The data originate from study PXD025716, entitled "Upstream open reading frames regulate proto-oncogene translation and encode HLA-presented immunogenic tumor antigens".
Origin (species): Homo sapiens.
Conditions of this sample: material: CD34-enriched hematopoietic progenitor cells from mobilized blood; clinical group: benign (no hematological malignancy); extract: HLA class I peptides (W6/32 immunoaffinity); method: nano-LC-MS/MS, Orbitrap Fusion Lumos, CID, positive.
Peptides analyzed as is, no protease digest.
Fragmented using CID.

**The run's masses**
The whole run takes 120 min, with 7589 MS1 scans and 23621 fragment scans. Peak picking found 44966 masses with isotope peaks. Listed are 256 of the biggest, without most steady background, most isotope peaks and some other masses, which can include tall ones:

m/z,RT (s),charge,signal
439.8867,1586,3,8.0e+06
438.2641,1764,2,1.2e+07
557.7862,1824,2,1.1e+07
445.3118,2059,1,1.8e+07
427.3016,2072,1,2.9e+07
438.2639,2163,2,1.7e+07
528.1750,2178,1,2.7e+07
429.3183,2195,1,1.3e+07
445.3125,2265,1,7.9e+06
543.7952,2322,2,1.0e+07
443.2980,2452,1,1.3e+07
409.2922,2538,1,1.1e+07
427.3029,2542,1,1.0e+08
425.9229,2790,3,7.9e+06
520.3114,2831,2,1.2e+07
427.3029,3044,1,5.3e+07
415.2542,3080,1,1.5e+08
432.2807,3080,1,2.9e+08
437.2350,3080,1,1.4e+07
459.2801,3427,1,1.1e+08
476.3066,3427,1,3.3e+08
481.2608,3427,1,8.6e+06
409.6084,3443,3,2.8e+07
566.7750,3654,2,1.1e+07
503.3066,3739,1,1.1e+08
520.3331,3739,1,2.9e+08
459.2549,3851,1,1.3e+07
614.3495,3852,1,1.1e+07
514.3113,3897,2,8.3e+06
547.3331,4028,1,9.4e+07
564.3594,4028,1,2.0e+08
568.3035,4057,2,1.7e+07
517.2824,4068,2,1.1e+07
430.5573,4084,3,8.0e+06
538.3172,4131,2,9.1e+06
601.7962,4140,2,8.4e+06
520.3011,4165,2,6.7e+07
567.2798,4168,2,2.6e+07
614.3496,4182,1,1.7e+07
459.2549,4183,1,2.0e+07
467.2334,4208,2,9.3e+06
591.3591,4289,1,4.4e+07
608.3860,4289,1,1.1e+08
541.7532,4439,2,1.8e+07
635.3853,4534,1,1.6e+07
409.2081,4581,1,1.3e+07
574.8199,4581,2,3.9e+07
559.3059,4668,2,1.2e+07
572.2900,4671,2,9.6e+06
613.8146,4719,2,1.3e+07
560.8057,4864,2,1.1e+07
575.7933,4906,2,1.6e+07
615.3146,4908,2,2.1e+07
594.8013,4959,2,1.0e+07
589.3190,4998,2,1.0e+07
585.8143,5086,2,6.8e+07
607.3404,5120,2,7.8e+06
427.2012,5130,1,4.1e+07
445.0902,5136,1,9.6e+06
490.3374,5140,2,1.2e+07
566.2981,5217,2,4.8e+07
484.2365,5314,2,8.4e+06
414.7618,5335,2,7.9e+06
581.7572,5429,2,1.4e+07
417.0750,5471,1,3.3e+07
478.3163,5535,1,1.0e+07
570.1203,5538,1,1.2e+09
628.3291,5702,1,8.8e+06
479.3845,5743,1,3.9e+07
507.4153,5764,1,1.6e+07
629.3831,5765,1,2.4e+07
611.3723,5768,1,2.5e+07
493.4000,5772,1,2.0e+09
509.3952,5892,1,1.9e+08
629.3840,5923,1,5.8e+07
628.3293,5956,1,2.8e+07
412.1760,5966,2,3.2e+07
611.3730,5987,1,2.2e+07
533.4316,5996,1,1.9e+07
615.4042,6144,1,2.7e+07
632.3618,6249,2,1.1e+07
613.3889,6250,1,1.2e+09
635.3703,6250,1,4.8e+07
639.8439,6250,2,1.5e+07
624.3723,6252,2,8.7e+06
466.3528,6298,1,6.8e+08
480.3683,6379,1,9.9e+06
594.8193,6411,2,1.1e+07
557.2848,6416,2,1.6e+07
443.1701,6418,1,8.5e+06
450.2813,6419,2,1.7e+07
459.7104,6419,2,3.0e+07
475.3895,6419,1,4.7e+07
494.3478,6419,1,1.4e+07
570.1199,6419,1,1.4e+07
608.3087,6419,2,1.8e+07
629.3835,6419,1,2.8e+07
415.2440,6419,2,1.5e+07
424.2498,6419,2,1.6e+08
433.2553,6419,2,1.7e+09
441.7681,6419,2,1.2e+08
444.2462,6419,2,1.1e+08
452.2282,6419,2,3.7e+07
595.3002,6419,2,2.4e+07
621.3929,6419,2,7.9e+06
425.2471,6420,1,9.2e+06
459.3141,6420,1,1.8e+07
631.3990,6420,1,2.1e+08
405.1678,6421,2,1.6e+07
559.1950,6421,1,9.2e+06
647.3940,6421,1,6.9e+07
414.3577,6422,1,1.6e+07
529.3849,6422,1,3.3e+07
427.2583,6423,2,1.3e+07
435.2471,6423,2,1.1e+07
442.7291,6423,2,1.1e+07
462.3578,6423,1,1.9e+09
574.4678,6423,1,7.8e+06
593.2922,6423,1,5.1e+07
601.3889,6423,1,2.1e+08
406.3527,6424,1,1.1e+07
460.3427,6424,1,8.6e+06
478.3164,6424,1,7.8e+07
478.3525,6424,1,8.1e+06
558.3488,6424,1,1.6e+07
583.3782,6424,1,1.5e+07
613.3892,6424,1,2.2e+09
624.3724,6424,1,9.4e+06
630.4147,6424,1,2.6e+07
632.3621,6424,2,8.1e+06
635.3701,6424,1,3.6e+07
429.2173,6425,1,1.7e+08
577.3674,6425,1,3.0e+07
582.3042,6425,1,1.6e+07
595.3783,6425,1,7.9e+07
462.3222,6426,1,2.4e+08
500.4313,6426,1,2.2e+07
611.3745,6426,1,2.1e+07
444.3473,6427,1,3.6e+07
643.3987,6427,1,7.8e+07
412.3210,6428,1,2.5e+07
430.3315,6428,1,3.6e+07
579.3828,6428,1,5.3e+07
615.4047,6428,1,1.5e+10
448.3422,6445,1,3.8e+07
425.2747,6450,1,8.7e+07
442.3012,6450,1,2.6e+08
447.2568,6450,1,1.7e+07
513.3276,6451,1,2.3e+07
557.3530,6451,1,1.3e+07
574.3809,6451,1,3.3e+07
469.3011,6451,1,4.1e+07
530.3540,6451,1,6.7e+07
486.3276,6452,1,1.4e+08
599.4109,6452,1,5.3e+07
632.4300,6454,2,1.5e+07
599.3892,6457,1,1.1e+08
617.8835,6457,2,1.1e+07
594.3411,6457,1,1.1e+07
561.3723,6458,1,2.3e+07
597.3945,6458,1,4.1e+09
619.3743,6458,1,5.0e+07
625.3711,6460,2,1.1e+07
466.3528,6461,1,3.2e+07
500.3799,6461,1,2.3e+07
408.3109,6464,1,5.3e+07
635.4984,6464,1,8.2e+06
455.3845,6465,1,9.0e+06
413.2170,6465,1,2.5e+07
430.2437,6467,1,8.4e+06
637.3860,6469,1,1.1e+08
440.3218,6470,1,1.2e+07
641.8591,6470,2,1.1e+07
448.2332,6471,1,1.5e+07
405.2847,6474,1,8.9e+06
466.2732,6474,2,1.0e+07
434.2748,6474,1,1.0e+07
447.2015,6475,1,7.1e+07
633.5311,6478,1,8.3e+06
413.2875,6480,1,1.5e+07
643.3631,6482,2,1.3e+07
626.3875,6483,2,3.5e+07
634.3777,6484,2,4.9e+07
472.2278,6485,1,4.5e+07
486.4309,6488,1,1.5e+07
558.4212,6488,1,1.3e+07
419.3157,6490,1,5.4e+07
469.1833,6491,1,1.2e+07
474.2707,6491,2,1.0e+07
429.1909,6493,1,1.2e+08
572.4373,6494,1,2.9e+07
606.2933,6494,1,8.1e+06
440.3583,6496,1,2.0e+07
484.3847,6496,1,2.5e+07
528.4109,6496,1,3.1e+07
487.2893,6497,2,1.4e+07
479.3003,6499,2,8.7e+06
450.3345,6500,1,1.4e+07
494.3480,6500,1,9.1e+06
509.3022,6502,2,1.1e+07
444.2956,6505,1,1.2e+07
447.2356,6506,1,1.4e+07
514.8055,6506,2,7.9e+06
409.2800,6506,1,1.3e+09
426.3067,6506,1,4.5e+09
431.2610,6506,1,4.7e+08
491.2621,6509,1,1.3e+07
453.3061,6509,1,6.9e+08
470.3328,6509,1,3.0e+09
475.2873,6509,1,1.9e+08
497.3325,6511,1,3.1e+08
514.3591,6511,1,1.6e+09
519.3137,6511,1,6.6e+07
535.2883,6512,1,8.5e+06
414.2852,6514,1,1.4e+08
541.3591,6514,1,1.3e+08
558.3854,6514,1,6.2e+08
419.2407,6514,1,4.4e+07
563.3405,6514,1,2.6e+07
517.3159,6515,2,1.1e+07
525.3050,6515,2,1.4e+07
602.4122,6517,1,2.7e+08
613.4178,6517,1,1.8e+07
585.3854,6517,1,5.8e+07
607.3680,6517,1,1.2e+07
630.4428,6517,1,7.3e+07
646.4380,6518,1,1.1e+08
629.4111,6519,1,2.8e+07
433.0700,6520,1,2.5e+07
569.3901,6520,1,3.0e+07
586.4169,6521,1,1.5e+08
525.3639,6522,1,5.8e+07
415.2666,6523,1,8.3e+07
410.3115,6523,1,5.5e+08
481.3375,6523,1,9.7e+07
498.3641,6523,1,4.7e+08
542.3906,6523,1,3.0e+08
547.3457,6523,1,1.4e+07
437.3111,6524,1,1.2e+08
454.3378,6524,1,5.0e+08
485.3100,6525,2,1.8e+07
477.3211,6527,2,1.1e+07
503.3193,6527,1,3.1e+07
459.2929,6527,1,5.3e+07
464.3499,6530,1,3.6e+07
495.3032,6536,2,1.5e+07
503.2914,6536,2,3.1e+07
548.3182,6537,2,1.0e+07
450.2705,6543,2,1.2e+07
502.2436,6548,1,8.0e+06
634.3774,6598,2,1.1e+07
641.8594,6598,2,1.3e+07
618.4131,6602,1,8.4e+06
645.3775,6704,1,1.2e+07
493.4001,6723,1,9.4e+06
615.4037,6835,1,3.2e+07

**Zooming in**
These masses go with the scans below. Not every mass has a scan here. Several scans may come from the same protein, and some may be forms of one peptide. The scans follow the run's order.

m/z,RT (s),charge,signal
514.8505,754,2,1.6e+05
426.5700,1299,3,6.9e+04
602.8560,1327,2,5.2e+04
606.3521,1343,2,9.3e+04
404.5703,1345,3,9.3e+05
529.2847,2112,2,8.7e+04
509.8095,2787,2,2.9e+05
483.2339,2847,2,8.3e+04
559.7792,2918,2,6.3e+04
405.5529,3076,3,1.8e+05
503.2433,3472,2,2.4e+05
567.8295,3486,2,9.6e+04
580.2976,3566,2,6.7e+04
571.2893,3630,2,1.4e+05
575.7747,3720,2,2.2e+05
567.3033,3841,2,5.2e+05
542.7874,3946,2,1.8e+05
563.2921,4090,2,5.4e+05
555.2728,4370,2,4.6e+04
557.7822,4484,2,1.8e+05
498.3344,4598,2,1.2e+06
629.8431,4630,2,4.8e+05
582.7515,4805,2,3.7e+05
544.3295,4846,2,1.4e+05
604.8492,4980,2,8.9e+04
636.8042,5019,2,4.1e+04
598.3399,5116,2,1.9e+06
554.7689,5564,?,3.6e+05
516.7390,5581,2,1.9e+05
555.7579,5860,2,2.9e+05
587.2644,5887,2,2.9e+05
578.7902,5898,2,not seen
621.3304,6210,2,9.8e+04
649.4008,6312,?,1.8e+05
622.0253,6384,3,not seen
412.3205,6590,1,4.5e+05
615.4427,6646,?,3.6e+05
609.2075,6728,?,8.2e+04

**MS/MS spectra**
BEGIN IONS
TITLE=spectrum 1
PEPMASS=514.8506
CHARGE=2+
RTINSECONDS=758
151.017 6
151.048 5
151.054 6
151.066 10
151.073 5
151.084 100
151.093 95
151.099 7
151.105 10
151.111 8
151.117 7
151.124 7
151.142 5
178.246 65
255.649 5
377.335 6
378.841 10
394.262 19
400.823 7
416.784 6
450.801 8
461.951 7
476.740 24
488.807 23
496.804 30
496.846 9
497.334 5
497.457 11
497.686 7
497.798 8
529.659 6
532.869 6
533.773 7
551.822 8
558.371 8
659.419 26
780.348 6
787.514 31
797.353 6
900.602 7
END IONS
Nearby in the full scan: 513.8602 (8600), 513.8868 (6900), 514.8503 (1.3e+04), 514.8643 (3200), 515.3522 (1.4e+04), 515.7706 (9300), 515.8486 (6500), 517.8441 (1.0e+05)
Possible peptides: {"KIKTGVVKR": "very high"}
From: Tubulin-specific chaperone A (TBCA, O75347)
Peaks accounted for: {"394.26": "y7++", "450.80": "y8++", "558.37": "y5", "659.42": "y6", "787.51": "y7", "900.60": "y8"}

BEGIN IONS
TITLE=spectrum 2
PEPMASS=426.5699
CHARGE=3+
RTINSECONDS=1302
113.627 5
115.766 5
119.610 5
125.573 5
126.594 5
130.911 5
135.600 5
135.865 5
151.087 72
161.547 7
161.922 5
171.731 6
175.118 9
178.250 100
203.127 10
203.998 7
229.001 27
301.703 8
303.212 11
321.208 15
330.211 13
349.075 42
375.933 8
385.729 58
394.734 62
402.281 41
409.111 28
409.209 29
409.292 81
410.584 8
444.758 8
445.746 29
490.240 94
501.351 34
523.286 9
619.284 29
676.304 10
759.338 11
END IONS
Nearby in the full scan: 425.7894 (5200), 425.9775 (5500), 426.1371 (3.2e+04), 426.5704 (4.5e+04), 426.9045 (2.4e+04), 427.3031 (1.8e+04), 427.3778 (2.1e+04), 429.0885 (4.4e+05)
Possible peptides: {"RFADEGTVVKR": "very high"}
From: Putative E3 ubiquitin-protein ligase UBR7 (UBR7, Q8N806)
Peaks accounted for: {"175.12": "y1", "301.70": "y5++", "303.21": "y2", "321.21": "y6-H2O++", "330.21": "y6++", "385.73": "y7-H2O++", "394.73": "y7++", "402.28": "y3", "490.24": "b4", "501.35": "y4", "619.28": "b5", "676.30": "b6", "759.34": "b7-H2O"}

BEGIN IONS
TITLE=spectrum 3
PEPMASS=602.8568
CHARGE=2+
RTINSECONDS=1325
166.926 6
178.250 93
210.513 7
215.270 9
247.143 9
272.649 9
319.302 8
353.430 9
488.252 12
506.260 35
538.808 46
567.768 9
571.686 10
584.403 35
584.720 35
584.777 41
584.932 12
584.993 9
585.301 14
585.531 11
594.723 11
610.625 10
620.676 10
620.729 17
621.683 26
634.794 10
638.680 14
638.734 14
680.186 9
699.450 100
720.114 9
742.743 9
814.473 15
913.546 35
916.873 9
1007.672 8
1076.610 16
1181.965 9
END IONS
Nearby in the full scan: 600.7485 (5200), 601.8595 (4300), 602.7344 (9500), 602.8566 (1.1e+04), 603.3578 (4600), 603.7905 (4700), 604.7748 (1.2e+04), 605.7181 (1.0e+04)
Possible peptides: {"KYVDPVISKR": "high"}
From: Ensconsin (MAP7, Q14244)
Peaks accounted for: {"488.25": "b4-H2O", "506.26": "b4", "538.81": "y9++", "585.30": "b5-H2O", "699.45": "y6", "814.47": "y7", "913.55": "y8", "1076.61": "y9"}

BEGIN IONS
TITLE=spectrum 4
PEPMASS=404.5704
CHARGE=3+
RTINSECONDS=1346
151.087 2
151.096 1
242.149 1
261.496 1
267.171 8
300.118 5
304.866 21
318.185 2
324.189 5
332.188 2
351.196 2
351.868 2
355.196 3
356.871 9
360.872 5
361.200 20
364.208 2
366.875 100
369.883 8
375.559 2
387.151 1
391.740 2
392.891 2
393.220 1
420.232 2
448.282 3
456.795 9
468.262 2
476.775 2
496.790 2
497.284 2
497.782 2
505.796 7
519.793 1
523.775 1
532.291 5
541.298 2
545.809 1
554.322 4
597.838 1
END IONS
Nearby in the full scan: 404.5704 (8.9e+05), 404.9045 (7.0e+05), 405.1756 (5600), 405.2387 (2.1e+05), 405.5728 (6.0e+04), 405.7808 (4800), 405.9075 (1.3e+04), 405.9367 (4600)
Possible peptides: {"SPDRARRLQL": "high"}
From: Ensconsin (MAP7, Q14244)
Peaks accounted for: {"242.15": "y2-H2O", "300.12": "b3", "304.87": "y7+++", "375.56": "y9+++", "420.23": "b7++", "448.28": "y7-NH3++", "456.80": "y7++", "468.26": "b8-NH3++", "476.78": "b8++", "505.80": "y8-NH3++", "532.29": "b9-NH3++", "554.32": "y9-NH3++"}

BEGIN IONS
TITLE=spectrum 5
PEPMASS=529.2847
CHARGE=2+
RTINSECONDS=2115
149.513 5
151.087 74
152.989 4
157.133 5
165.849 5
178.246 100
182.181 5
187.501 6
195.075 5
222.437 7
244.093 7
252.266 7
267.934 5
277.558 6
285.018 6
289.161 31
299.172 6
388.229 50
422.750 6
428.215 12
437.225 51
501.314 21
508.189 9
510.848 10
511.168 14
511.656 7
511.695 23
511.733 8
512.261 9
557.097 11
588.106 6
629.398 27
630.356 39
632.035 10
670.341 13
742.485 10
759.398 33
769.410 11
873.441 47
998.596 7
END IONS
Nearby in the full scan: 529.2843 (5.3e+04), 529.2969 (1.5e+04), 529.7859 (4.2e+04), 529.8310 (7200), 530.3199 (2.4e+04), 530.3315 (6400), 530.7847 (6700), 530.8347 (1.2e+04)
Possible peptides: {"ALNEEIVNR": "very high"}
From: Microtubule-actin cross-linking factor 1, isoforms 1/2/3/4/5 (MACF1, Q9UPN3)
Peaks accounted for: {"157.13": "a2", "244.09": "int(NE)", "289.16": "y2", "299.17": "b3", "388.23": "y3", "428.22": "b4", "437.23": "y7++", "501.31": "y4", "630.36": "y5", "670.34": "b6", "759.40": "y6", "769.41": "b7", "873.44": "y7"}

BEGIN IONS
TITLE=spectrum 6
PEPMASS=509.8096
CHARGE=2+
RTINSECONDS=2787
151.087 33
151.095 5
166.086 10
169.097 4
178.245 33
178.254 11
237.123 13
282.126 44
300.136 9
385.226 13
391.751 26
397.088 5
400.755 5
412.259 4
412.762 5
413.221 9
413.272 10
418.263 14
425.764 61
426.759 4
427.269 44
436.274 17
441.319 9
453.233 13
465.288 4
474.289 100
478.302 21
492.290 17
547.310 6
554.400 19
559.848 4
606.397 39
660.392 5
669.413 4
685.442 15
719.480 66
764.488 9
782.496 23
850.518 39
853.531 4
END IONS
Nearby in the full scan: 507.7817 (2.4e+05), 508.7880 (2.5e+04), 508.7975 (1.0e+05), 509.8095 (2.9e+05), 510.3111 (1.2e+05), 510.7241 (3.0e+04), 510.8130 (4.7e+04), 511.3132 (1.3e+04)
Possible peptides: {"APMIKKIAF": "very high"}
From: Telomere-associated protein RIF1 (RIF1, Q5UIP0)
Peaks accounted for: {"151.09": "b2-H2O", "166.09": "y1", "169.10": "b2", "237.12": "y2", "282.13": "b3-H2O", "300.14": "b3", "385.23": "a4", "391.75": "b7++", "413.22": "b4", "418.26": "b8-H2O++", "425.76": "y7++", "427.27": "b8++", "441.32": "int(KKIA)", "474.29": "y8++", "478.30": "y4", "606.40": "y5", "669.41": "b6", "719.48": "y6", "764.49": "b7-H2O", "782.50": "b7", "850.52": "y7", "853.53": "b8"}

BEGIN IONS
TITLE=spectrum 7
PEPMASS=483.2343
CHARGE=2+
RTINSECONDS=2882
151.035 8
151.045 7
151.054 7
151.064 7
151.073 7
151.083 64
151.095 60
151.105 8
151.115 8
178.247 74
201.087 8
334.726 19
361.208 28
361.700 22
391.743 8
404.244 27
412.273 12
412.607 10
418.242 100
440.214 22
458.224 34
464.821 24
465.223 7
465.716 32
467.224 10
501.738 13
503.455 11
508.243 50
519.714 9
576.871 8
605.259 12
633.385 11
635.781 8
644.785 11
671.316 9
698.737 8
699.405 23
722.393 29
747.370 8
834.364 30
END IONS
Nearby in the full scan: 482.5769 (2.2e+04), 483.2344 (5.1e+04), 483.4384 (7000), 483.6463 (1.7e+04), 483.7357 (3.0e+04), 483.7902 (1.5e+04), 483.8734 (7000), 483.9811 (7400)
Possible peptides: {"AEASVM[Oxidation]TQL": "very high"}
From: Tyrosine-protein kinase CSK (CSK, P41240)
Peaks accounted for: {"201.09": "b2", "361.21": "y3", "440.21": "b5-H2O", "458.22": "b5", "508.24": "y4", "605.26": "b6", "747.37": "y7-H2O", "834.36": "b8"}

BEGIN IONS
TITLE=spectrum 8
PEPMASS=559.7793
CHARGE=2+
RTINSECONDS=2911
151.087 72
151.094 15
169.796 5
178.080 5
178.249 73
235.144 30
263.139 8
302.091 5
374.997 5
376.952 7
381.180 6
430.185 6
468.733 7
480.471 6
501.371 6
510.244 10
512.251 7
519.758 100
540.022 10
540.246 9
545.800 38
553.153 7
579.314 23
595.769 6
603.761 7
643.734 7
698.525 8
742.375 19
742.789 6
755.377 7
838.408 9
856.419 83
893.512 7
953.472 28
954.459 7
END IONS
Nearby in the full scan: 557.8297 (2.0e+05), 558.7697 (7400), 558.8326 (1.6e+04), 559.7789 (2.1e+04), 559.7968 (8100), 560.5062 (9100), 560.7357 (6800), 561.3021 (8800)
Possible peptides: {"VYNYKSPTF": "very high"}
From: Protein kinase C theta type (PRKCQ, Q04759)
Peaks accounted for: {"235.14": "a2", "263.14": "b2", "510.24": "y8++", "512.25": "a4", "540.25": "b4", "579.31": "y5", "742.38": "y6", "755.38": "b6", "838.41": "y7-H2O", "856.42": "y7", "953.47": "b8"}

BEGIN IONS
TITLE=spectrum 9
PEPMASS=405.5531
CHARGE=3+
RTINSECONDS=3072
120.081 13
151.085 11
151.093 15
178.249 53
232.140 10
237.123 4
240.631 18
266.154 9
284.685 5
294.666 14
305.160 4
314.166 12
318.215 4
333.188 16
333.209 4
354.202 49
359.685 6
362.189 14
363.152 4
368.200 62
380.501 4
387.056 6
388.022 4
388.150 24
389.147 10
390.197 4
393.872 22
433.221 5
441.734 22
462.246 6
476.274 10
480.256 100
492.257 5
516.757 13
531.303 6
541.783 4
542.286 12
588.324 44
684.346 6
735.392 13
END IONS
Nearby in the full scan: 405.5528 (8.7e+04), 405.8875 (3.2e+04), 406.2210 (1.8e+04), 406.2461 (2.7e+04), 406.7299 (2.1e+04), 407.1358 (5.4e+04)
Possible peptides: {"RVFQGFFTGR": "very high"}
From: Kinesin-like protein KIF20A (KIF20A, O95235)
Peaks accounted for: {"120.08": "b2-NH3++", "232.14": "y2", "240.63": "y4++", "266.15": "b4++", "294.67": "b5++", "305.16": "y5-H2O++", "314.17": "y5++", "333.19": "y3", "359.69": "b6-NH3++", "368.20": "b6++", "433.22": "b7-NH3++", "441.73": "b7++", "462.25": "y4-H2O", "480.26": "y4", "492.26": "b8++", "531.30": "b4", "588.32": "b5", "684.35": "y6", "735.39": "b6"}

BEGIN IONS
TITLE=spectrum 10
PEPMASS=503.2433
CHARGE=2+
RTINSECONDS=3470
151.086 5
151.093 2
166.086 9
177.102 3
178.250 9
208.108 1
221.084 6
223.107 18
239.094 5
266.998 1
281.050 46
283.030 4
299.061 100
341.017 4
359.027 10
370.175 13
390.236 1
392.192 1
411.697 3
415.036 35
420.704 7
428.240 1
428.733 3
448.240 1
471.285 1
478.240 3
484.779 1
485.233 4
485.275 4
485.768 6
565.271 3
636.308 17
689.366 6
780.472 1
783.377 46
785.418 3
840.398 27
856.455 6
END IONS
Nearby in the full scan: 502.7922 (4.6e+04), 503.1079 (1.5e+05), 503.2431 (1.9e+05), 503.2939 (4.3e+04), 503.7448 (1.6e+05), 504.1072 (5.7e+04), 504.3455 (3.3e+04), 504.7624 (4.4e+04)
Possible peptides: {"RYSASAFGF": "very high"}
From: Transmembrane protein 163 (TMEM163, Q8TC26)
Peaks accounted for: {"166.09": "y1", "223.11": "y2", "370.18": "y3", "392.19": "b7++", "411.70": "b8-H2O++", "420.70": "b8++", "478.24": "b4", "565.27": "b5", "636.31": "b6", "783.38": "b7", "840.40": "b8"}

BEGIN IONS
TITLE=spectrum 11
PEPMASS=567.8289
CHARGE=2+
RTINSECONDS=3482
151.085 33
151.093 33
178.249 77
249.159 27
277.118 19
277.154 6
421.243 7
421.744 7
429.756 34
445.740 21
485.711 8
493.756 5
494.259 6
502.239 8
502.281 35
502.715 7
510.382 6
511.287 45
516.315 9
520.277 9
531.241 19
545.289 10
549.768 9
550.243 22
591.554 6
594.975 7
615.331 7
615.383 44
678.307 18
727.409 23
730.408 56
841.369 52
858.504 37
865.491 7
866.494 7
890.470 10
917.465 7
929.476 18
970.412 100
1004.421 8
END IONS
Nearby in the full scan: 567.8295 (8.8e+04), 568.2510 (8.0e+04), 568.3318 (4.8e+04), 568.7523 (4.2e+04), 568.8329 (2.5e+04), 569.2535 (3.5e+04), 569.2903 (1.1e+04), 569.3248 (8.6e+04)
Possible peptides: {"LYKDVRDLL": "very high"}
From: tRNA endonuclease ANKZF1 (ANKZF1, Q9H8Y5)
Peaks accounted for: {"249.16": "a2", "277.15": "b2", "421.24": "y7-NH3++", "421.74": "y7-NH3++ 13C", "429.76": "y7++", "445.74": "b7++", "502.28": "b8++", "511.29": "y8++", "516.32": "y4", "520.28": "b4", "615.38": "y5", "730.41": "y6", "858.50": "y7", "890.47": "b7"}

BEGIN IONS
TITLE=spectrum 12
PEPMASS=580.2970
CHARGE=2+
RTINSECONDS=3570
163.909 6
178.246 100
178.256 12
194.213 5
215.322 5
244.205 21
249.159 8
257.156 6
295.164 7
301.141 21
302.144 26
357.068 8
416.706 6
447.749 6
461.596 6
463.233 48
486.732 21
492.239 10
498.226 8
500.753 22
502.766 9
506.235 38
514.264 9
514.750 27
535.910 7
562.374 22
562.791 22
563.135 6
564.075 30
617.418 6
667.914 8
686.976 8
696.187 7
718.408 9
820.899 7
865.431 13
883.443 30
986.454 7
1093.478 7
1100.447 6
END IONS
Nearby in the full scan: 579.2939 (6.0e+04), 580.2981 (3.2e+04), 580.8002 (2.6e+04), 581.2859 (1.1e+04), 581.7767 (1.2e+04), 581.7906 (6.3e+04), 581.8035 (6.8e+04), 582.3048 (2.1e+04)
Possible peptides: not identified

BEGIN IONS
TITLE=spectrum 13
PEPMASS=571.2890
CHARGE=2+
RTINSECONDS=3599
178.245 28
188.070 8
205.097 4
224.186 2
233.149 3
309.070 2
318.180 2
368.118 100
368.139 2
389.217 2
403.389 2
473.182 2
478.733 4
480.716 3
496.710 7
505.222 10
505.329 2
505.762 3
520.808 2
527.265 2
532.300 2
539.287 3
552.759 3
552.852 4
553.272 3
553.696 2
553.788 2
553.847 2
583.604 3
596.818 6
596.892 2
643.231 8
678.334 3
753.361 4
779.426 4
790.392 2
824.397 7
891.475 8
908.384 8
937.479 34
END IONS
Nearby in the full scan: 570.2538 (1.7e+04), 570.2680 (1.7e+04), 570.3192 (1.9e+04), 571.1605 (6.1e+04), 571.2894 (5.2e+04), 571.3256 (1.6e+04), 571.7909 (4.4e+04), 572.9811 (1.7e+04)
Possible peptides: {"SYQKVM[Oxidation]ALW": "very high"}
From: Microtubule-actin cross-linking factor 1, isoforms 1/2/3/4/5 (MACF1, Q9UPN3)
Peaks accounted for: {"205.10": "y1", "318.18": "y2", "389.22": "y3", "539.29": "parent-CH4SO++", "753.36": "b6", "824.40": "b7", "891.48": "y7", "937.48": "b8"}

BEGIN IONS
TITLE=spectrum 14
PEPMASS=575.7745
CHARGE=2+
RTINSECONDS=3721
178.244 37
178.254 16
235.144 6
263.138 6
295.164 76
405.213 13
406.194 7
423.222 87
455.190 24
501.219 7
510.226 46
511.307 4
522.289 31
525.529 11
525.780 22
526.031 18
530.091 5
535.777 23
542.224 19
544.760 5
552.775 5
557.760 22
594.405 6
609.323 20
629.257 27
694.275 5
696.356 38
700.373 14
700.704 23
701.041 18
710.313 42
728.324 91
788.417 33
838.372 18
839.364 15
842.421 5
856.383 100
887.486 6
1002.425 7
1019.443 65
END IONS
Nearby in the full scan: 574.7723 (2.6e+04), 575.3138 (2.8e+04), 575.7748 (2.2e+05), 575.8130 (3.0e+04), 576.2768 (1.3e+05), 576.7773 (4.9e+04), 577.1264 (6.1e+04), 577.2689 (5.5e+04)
Possible peptides: {"YYQSSVQYL": "very high"}
From: Dynein axonemal assembly factor 5 (DNAAF5, Q86Y56)
Peaks accounted for: {"295.16": "y2", "405.21": "y3-H2O", "406.19": "y3-NH3", "423.22": "y3", "455.19": "b3", "522.29": "y4", "542.22": "b4", "609.32": "y5", "629.26": "b5", "696.36": "y6", "710.31": "b6-H2O", "728.32": "b6", "838.37": "b7-H2O", "839.36": "b7-NH3", "856.38": "b7", "1002.43": "b8-NH3", "1019.44": "b8"}

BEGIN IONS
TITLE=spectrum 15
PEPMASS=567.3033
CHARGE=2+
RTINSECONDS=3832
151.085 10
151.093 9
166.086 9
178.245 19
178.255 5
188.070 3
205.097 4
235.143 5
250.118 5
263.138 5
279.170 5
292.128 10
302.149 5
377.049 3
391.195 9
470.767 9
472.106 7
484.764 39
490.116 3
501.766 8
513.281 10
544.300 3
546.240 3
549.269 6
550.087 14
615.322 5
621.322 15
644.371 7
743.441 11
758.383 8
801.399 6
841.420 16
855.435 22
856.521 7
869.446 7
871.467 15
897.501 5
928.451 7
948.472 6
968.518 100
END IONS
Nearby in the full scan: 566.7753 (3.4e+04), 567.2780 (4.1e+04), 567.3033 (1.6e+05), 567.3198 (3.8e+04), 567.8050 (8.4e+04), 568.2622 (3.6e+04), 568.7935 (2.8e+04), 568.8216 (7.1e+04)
Possible peptides: {"VYIHPSSALF": "very high"}
From: ATP-dependent RNA helicase DHX8 (DHX8, Q14562)
Peaks accounted for: {"166.09": "y1", "235.14": "a2", "263.14": "b2", "279.17": "y2", "484.76": "b9++", "513.28": "b4", "621.32": "y6", "758.38": "y7", "855.44": "b8", "871.47": "y8", "968.52": "b9"}

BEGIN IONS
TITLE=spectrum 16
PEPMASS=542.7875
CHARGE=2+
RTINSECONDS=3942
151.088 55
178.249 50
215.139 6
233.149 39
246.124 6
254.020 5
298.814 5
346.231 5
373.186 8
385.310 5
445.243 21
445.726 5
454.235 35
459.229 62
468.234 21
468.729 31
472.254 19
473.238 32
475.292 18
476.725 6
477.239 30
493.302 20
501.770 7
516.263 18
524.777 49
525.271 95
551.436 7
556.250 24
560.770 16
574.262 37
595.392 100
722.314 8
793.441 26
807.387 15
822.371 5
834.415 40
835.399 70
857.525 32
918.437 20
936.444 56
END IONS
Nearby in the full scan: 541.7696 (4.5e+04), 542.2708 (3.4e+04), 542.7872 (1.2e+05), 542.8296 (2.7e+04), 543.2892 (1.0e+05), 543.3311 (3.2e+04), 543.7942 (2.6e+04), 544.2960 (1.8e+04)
Possible peptides: {"QYGKDFLTL": "very high"}
From: Zinc finger protein 426 (ZNF426, Q9BUY5)
Peaks accounted for: {"215.14": "y2-H2O", "233.15": "y2", "346.23": "y3", "459.23": "b4-H2O", "468.23": "b8-H2O++", "468.73": "b8-NH3++", "475.29": "y4-H2O", "477.24": "b4", "493.30": "y4", "574.26": "b5-H2O", "722.31": "b6-NH3", "793.44": "y7", "834.42": "b7-H2O", "835.40": "b7-NH3", "936.44": "b8-NH3"}

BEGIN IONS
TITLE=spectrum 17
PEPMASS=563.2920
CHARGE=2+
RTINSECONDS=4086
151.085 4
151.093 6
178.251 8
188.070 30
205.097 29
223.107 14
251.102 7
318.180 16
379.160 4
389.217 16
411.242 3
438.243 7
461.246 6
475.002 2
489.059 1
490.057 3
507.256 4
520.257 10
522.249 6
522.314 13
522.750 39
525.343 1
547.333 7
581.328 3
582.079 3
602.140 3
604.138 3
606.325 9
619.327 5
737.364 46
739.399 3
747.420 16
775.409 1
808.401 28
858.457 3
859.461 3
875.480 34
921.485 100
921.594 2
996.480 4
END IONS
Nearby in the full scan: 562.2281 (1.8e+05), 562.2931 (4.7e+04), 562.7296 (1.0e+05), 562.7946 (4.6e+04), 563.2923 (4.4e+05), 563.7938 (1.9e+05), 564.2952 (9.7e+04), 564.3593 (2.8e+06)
Compared with scan 13, this peptide measures about 15.99 Da lighter. Recurring here: scan 13's y1, y2 and y3. Shifted by that mass: scan 13's b6 to 737.36, b7 to 808.40, b8 to 921.49, y7 to 875.48.
Possible peptides: {"SYQKVMALW": "very high"}
From: Microtubule-actin cross-linking factor 1, isoforms 1/2/3/4/5 (MACF1, Q9UPN3)
Peaks accounted for: {"205.10": "y1", "223.11": "a2", "251.10": "b2", "318.18": "y2", "379.16": "b3", "389.22": "y3", "438.24": "y7++", "461.25": "b8++", "507.26": "b4", "520.26": "y4", "606.33": "b5", "619.33": "y5", "737.36": "b6", "747.42": "y6", "808.40": "b7", "858.46": "y7-NH3", "859.46": "y7-NH3 13C", "875.48": "y7", "921.49": "b8"}

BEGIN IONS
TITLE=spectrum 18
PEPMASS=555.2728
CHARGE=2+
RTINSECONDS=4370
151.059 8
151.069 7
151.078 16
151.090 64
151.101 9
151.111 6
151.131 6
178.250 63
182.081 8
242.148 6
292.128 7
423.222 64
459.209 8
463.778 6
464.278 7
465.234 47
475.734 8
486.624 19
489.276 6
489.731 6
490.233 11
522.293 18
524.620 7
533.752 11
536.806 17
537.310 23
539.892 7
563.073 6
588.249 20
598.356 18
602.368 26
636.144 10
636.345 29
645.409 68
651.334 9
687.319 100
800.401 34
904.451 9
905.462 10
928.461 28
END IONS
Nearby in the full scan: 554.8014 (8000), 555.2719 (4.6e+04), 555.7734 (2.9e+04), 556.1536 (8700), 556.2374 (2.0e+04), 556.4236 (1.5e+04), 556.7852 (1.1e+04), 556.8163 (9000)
Possible peptides: {"SELEEVIQY": "very high"}
From: Serine/threonine-protein kinase mTOR (MTOR, P42345)
Peaks accounted for: {"182.08": "y1", "292.13": "y2-H2O", "423.22": "y3", "459.21": "b4", "522.29": "y4", "588.25": "b5", "651.33": "y5", "687.32": "b6", "800.40": "b7", "928.46": "b8"}

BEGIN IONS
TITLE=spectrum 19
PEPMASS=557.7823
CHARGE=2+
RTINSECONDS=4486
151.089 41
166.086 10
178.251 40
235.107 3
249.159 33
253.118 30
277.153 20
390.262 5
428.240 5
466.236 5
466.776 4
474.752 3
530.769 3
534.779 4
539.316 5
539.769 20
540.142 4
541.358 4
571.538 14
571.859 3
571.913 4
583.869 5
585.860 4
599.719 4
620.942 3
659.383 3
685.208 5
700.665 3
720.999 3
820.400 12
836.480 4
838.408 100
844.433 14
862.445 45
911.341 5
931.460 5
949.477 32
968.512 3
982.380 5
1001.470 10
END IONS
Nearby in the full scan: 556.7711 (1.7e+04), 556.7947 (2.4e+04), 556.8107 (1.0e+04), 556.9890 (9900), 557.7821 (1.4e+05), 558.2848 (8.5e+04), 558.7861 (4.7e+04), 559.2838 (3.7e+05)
Possible peptides: {"IYSFHTLSF": "very high"}
From: Telomere-associated protein RIF1 (RIF1, Q5UIP0)
Peaks accounted for: {"166.09": "y1", "235.11": "y2-H2O", "249.16": "a2", "253.12": "y2", "277.15": "b2", "466.24": "b8-H2O++", "820.40": "y7-H2O", "838.41": "y7", "844.43": "b7-H2O", "862.45": "b7", "931.46": "b8-H2O", "949.48": "b8", "1001.47": "y8"}

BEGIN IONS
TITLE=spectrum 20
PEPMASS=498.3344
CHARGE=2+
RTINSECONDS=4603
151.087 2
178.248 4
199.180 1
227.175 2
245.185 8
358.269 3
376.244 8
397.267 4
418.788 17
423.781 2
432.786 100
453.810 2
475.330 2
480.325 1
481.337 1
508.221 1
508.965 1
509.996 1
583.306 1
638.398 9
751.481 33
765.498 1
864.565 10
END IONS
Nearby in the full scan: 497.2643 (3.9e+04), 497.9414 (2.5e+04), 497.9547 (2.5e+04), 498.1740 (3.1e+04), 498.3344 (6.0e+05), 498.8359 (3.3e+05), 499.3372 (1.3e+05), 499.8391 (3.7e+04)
Possible peptides: {"LIPRASLLL": "moderate", "LLARPSLLL": "very low"}
From: AP-5 complex subunit zeta-1 (AP5Z1, O43299), if the peptide is right
Peaks accounted for under the best match: {"199.18": "a2", "227.18": "b2", "245.19": "y2", "358.27": "y3", "376.24": "b7++", "423.78": "b8-H2O++", "432.79": "b8++", "480.33": "b4", "638.40": "b6", "751.48": "b7", "864.57": "b8"}

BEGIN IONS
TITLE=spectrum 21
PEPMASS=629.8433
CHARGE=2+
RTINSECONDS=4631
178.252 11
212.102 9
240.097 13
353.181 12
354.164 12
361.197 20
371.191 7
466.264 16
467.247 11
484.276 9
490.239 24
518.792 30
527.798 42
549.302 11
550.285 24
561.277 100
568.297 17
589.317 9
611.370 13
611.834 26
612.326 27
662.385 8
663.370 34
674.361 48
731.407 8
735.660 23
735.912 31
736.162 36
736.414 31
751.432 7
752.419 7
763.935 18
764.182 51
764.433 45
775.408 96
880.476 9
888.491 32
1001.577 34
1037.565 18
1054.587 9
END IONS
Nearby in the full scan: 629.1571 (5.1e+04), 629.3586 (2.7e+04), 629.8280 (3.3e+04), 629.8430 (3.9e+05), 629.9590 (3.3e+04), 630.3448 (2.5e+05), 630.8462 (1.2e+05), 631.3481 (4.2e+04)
Possible peptides: {"QELLTIAERW": "very high"}
From: Lysine-specific demethylase 5C (KDM5C, P41229) (or a close relative)
Peaks accounted for: {"240.10": "b2-H2O", "353.18": "b3-H2O", "354.16": "b3-NH3", "361.20": "y2", "371.19": "b3", "466.26": "b4-H2O", "467.25": "b4-NH3", "484.28": "b4", "490.24": "y3", "518.79": "b9-H2O++", "527.80": "b9++", "561.28": "y4", "568.30": "b5-NH3", "674.36": "y5", "751.43": "b7-H2O", "752.42": "b7-NH3", "775.41": "y6", "880.48": "b8-H2O", "888.49": "y7", "1001.58": "y8", "1037.57": "b9-NH3", "1054.59": "b9"}

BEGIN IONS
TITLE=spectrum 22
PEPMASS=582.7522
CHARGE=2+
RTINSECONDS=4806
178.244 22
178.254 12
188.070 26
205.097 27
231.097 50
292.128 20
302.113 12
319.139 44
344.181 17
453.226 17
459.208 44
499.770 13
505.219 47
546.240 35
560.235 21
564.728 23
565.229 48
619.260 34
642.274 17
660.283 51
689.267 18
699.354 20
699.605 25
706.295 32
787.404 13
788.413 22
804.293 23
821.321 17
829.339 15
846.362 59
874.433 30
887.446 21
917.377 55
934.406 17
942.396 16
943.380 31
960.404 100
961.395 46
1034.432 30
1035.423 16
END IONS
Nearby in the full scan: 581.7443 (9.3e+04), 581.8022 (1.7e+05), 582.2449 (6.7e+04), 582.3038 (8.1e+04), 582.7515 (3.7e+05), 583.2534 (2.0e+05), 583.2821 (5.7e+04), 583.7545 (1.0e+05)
Possible peptides: {"TELDSNWNW": "very high"}
From: ADP-ribosylation factor GTPase-activating protein 2 (ARFGAP2, Q8N6H7)
Peaks accounted for: {"205.10": "y1", "231.10": "b2", "302.11": "y2-NH3", "319.14": "y2", "344.18": "b3", "459.21": "b4", "505.22": "y3", "546.24": "b5", "619.26": "y4", "642.27": "b6-H2O", "660.28": "b6", "689.27": "y5-NH3", "706.30": "y5", "804.29": "y6-NH3", "821.32": "y6", "829.34": "b7-NH3", "846.36": "b7", "917.38": "y7-NH3", "934.41": "y7", "942.40": "b8-H2O", "943.38": "b8-NH3", "960.40": "b8"}

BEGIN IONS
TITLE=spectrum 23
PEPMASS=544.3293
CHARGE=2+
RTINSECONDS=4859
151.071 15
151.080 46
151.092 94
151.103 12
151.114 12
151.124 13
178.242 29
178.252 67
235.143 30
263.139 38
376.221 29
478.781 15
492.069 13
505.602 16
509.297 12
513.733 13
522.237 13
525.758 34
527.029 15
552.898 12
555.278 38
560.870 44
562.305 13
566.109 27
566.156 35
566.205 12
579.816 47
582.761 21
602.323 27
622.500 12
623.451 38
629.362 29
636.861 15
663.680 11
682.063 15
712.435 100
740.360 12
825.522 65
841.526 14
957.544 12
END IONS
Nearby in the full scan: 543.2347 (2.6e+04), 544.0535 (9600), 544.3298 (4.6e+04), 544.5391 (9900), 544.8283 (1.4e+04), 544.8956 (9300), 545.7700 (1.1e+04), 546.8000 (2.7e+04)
Possible peptides: {"VYLPRVLDI": "very high"}
From: Serine/threonine-protein kinase mTOR (MTOR, P42345)
Peaks accounted for: {"235.14": "a2", "263.14": "b2", "376.22": "b3", "478.78": "b8++", "712.44": "y6", "825.52": "y7", "841.53": "b7"}

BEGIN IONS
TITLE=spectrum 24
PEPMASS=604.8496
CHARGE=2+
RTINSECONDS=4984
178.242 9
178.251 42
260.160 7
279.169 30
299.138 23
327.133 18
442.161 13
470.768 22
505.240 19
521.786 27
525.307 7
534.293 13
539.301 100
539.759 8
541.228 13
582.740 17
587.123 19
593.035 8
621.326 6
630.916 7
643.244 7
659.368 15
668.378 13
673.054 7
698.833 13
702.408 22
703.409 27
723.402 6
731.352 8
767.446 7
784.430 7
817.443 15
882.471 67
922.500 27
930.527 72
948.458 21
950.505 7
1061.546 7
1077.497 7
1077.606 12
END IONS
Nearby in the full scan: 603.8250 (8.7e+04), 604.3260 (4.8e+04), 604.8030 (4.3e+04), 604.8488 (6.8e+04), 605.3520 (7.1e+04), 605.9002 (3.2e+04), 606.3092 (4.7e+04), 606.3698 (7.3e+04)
Possible peptides: {"KYIESPVLFL": "very high"}
From: Tubulin--tyrosine ligase-like protein 12 (TTLL12, Q14166)
Peaks accounted for: {"279.17": "y2", "534.29": "b4", "539.30": "b9++", "621.33": "b5", "817.44": "b7", "930.53": "b8"}
Looks chimeric with: YYDVKFNFL, charge 2, m/z 604.80; its peaks: b2 327.13, b3 442.16, b4 541.23, y5 668.38, y6 767.45, y7 882.47, b8 1077.50

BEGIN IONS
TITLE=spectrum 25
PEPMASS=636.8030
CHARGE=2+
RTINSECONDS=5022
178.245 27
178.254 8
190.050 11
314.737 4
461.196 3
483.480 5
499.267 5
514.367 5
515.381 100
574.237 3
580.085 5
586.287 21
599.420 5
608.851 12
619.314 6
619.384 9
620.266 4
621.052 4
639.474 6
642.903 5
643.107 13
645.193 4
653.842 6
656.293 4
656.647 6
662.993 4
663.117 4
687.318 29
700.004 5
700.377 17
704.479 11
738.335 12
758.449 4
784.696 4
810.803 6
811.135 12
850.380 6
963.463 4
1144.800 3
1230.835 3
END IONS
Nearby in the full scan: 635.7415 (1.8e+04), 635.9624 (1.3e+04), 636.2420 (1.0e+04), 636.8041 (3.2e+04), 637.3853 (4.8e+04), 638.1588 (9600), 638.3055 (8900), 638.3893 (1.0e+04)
Possible peptides: {"SEIDELYIQY": "high"}
From: Atlastin-1 (ATL1, Q8WXF7)
Peaks accounted for: {"574.24": "b5", "586.29": "y4", "687.32": "b6", "850.38": "b7", "963.46": "b8"}

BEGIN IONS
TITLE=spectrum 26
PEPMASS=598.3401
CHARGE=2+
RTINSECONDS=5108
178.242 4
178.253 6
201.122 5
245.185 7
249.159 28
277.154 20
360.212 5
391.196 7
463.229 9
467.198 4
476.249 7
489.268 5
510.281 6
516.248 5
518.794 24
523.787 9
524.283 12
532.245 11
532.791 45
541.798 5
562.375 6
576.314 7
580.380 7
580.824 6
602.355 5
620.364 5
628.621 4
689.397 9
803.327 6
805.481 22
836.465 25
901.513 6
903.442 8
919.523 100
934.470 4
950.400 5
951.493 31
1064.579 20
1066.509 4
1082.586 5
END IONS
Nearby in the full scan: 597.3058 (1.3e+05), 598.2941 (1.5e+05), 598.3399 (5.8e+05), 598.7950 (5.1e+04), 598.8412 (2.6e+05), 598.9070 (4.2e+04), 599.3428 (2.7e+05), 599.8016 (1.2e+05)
Possible peptides: {"IYNGKLFDLL": "very high"}
From: Kinesin-like protein KIF2C (KIF2C, Q99661)
Peaks accounted for: {"245.19": "y2", "249.16": "a2", "277.15": "b2", "360.21": "y3", "391.20": "b3", "463.23": "int(YNGK)", "476.25": "b8++", "489.27": "y4-H2O", "523.79": "b9-H2O++", "524.28": "b9-NH3++", "532.79": "b9++", "541.80": "y9++", "576.31": "b5", "602.36": "y5-H2O", "620.36": "y5", "689.40": "b6", "805.48": "y7", "836.47": "b7", "901.51": "y8-H2O", "919.52": "y8", "934.47": "b8-NH3", "951.49": "b8", "1064.58": "b9", "1082.59": "y9"}

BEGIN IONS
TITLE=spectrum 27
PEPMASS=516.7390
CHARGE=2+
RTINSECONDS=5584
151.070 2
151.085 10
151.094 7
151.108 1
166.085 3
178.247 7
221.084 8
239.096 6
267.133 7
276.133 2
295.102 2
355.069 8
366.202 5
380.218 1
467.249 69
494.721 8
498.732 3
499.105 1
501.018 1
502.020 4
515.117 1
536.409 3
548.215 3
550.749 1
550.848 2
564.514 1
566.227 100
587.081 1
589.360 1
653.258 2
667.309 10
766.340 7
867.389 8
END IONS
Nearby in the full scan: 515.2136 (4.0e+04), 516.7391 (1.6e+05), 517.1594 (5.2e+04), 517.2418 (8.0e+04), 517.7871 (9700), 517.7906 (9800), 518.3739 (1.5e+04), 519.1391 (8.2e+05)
Possible peptides: {"TEMGFSITF": "very high"}
From: Microtubule-actin cross-linking factor 1, isoforms 1/2/3/4/5 (MACF1, Q9UPN3)
Peaks accounted for: {"166.09": "y1", "267.13": "y2", "380.22": "y3", "467.25": "y4", "548.22": "b5-H2O", "566.23": "b5", "653.26": "b6", "766.34": "b7", "867.39": "b8"}

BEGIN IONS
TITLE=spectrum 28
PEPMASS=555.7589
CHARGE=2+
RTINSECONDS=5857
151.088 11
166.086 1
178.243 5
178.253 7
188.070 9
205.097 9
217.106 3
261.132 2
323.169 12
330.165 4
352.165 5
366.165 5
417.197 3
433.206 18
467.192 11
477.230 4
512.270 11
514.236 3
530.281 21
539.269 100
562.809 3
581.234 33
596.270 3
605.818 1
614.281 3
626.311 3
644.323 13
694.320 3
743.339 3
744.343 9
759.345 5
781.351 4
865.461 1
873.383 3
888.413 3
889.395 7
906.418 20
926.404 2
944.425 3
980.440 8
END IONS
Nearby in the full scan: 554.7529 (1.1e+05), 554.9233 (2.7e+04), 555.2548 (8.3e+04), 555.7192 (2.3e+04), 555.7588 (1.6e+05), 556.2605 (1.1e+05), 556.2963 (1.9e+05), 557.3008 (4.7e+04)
Possible peptides: {"SELSLNDFW": "very high"}
From: Zinc finger BED domain-containing protein 5 (ZBED5, Q49AG3)
Peaks accounted for: {"205.10": "y1", "330.17": "b3", "352.17": "y2", "417.20": "b4", "467.19": "y3", "512.27": "b5-H2O", "530.28": "b5", "581.23": "y4", "626.31": "b6-H2O", "644.32": "b6", "694.32": "y5", "759.35": "b7", "781.35": "y6", "888.41": "b8-H2O", "889.40": "b8-NH3", "906.42": "b8"}
Looks chimeric with: SYPFTFEAF, charge 2, m/z 554.75; its peaks: y1 166.09, y3 366.17, b5 596.27, y5 614.28, b6 743.34

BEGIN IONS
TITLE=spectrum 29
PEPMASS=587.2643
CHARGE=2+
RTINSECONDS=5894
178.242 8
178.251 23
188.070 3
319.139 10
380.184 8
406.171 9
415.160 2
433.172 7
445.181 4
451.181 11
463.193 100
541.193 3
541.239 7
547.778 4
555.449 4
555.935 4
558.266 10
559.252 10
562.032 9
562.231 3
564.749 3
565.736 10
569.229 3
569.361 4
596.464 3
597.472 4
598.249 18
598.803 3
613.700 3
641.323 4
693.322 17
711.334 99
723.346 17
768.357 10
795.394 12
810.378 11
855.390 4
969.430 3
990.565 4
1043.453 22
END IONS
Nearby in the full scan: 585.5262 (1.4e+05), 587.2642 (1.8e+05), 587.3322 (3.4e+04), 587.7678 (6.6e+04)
Possible peptides: {"SEFSFLGSNW": "very high"}
From: Phosphatidylinositol-3,5-bisphosphate 3-phosphatase MTMR4 (MTMR4, Q9NYA4)
Peaks accounted for: {"319.14": "y2", "406.17": "y3", "433.17": "b4-H2O", "445.18": "y4-H2O", "451.18": "b4", "463.19": "y4", "558.27": "y5-H2O", "559.25": "y5-NH3", "598.25": "b5", "693.32": "b6-H2O", "711.33": "b6", "723.35": "y6", "768.36": "b7", "810.38": "y7", "855.39": "b8", "969.43": "b9"}

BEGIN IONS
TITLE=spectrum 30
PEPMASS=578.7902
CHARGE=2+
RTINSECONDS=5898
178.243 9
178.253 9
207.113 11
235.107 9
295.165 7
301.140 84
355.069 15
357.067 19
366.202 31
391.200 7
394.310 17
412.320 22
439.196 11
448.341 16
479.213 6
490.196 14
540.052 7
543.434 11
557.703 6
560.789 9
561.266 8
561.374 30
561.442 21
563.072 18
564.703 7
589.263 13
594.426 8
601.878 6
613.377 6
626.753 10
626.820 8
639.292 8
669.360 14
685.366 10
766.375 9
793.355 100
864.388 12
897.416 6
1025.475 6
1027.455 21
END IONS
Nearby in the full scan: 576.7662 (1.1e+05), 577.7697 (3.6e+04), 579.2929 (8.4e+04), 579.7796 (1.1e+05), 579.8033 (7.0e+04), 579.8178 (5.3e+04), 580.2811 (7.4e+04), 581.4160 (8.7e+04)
Possible peptides: {"VYFENLMQL": "high"}
From: Tyrosine-protein kinase CSK (CSK, P41240)
Peaks accounted for: {"391.20": "y3", "766.38": "b6", "897.42": "b7", "1025.48": "b8"}
Looks chimeric with: YYYVGFAYL, charge 2, m/z 579.78; its peaks: y2 295.17, y3 366.20, b3 490.20, b4 589.26, y6 669.36, b6 793.36, b7 864.39, b8 1027.46

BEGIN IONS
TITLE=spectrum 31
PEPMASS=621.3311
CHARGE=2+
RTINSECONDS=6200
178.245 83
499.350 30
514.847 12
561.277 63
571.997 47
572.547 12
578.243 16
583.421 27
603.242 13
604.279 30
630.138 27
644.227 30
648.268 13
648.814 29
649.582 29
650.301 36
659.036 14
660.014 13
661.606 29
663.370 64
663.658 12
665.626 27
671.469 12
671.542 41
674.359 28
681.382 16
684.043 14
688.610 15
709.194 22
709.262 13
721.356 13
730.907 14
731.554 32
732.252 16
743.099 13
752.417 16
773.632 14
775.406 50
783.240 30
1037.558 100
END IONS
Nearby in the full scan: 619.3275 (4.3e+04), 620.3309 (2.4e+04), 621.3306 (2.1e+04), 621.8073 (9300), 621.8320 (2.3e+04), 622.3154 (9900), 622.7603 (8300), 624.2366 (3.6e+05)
Against scan 21, the neutral mass is about 17.02 Da lighter. Recurring here: that scan's y4, y5 and y6. Moved by the same mass: scan 21's b9 to 1037.56.
Possible peptides: {"[Gln->pyro-Glu]-QELLTIAERW": "very high"}
From: Lysine-specific demethylase 5C (KDM5C, P41229) (or a close relative)
Peaks accounted for: {"561.28": "y4", "663.37": "b6-H2O", "674.36": "y5", "681.38": "b6", "752.42": "b7", "775.41": "y6", "1037.56": "b9"}

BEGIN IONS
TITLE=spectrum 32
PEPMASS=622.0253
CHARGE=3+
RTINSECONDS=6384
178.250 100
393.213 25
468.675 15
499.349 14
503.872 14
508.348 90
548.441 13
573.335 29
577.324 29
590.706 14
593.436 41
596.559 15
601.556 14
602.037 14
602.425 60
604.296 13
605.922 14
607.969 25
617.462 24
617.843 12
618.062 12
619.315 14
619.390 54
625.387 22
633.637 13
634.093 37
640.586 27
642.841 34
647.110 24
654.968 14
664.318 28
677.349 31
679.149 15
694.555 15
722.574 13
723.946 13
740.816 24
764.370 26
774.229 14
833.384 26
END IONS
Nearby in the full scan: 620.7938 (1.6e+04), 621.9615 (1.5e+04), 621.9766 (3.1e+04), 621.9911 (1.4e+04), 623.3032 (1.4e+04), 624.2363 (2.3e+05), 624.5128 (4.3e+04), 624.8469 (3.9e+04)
Possible peptides: none found

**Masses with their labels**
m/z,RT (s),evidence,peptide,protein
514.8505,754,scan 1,KIKTGVVKR,TBCA
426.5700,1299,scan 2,RFADEGTVVKR,UBR7
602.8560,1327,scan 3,KYVDPVISKR,MAP7
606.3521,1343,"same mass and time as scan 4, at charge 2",SPDRARRLQL,MAP7
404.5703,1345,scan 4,SPDRARRLQL,MAP7
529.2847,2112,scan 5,ALNEEIVNR,MACF1
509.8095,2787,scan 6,APMIKKIAF,RIF1
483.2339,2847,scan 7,AEASVM[Oxidation]TQL,CSK
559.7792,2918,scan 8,VYNYKSPTF,PRKCQ
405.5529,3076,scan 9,RVFQGFFTGR,KIF20A
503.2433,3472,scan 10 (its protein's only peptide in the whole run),RYSASAFGF,TMEM163 (rests on one peptide)
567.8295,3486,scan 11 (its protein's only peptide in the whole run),LYKDVRDLL,ANKZF1 (rests on one peptide)
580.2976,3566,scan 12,unlabelled,-
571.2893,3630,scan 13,SYQKVM[Oxidation]ALW,MACF1
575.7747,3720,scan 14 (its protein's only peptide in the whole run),YYQSSVQYL,DNAAF5 (rests on one peptide)
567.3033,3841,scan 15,VYIHPSSALF,DHX8
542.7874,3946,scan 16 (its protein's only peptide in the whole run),QYGKDFLTL,ZNF426 (rests on one peptide)
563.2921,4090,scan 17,SYQKVMALW,MACF1
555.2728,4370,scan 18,SELEEVIQY,MTOR
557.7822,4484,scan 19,IYSFHTLSF,RIF1
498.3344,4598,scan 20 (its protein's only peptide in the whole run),LIPRASLLL (uncertain),"AP5Z1, if the peptide is right (rests on one peptide)"
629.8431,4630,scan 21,QELLTIAERW,KDM5C (or a close relative)
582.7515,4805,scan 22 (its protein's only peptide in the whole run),TELDSNWNW,ARFGAP2 (rests on one peptide)
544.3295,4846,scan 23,VYLPRVLDI,MTOR
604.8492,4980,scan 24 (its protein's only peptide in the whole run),KYIESPVLFL,TTLL12 (rests on one peptide)
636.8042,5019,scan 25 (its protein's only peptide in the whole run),SEIDELYIQY,ATL1 (rests on one peptide)
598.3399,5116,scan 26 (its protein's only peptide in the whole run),IYNGKLFDLL,KIF2C (rests on one peptide)
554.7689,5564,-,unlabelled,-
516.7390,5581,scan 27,TEMGFSITF,MACF1
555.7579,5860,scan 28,SELSLNDFW,ZBED5
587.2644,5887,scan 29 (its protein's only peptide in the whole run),SEFSFLGSNW,MTMR4 (rests on one peptide)
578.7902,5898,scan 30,VYFENLMQL,CSK
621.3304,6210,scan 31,[Gln->pyro-Glu]-QELLTIAERW,KDM5C (or a close relative)
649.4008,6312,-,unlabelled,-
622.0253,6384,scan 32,unlabelled,-
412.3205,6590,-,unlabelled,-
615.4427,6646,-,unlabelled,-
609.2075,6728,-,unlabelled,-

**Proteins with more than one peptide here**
- Scans 3 and 4: 2 peptides of Ensconsin (MAP7, Q14244). These scans cover residues 189-198 and 209-218 of its 749 residues.
- Scans 5, 13, 17 and 27: 3 peptides of Microtubule-actin cross-linking factor 1, isoforms 1/2/3/4/5 (MACF1, Q9UPN3). These scans cover residues 939-947, 3036-3044 and 5498-5506 of its 7388 residues.
- Scans 6 and 19: 2 peptides of Telomere-associated protein RIF1 (RIF1, Q5UIP0). These scans cover residues 286-294 and 811-819 of its 2472 residues.
- Scans 7 and 30: 2 peptides of Tyrosine-protein kinase CSK (CSK, P41240). These scans cover residues 144-152 and 235-243 of its 450 residues.
- Scans 18 and 23: 2 peptides of Serine/threonine-protein kinase mTOR (MTOR, P42345). These scans cover residues 450-458 and 1597-1605 of its 2549 residues.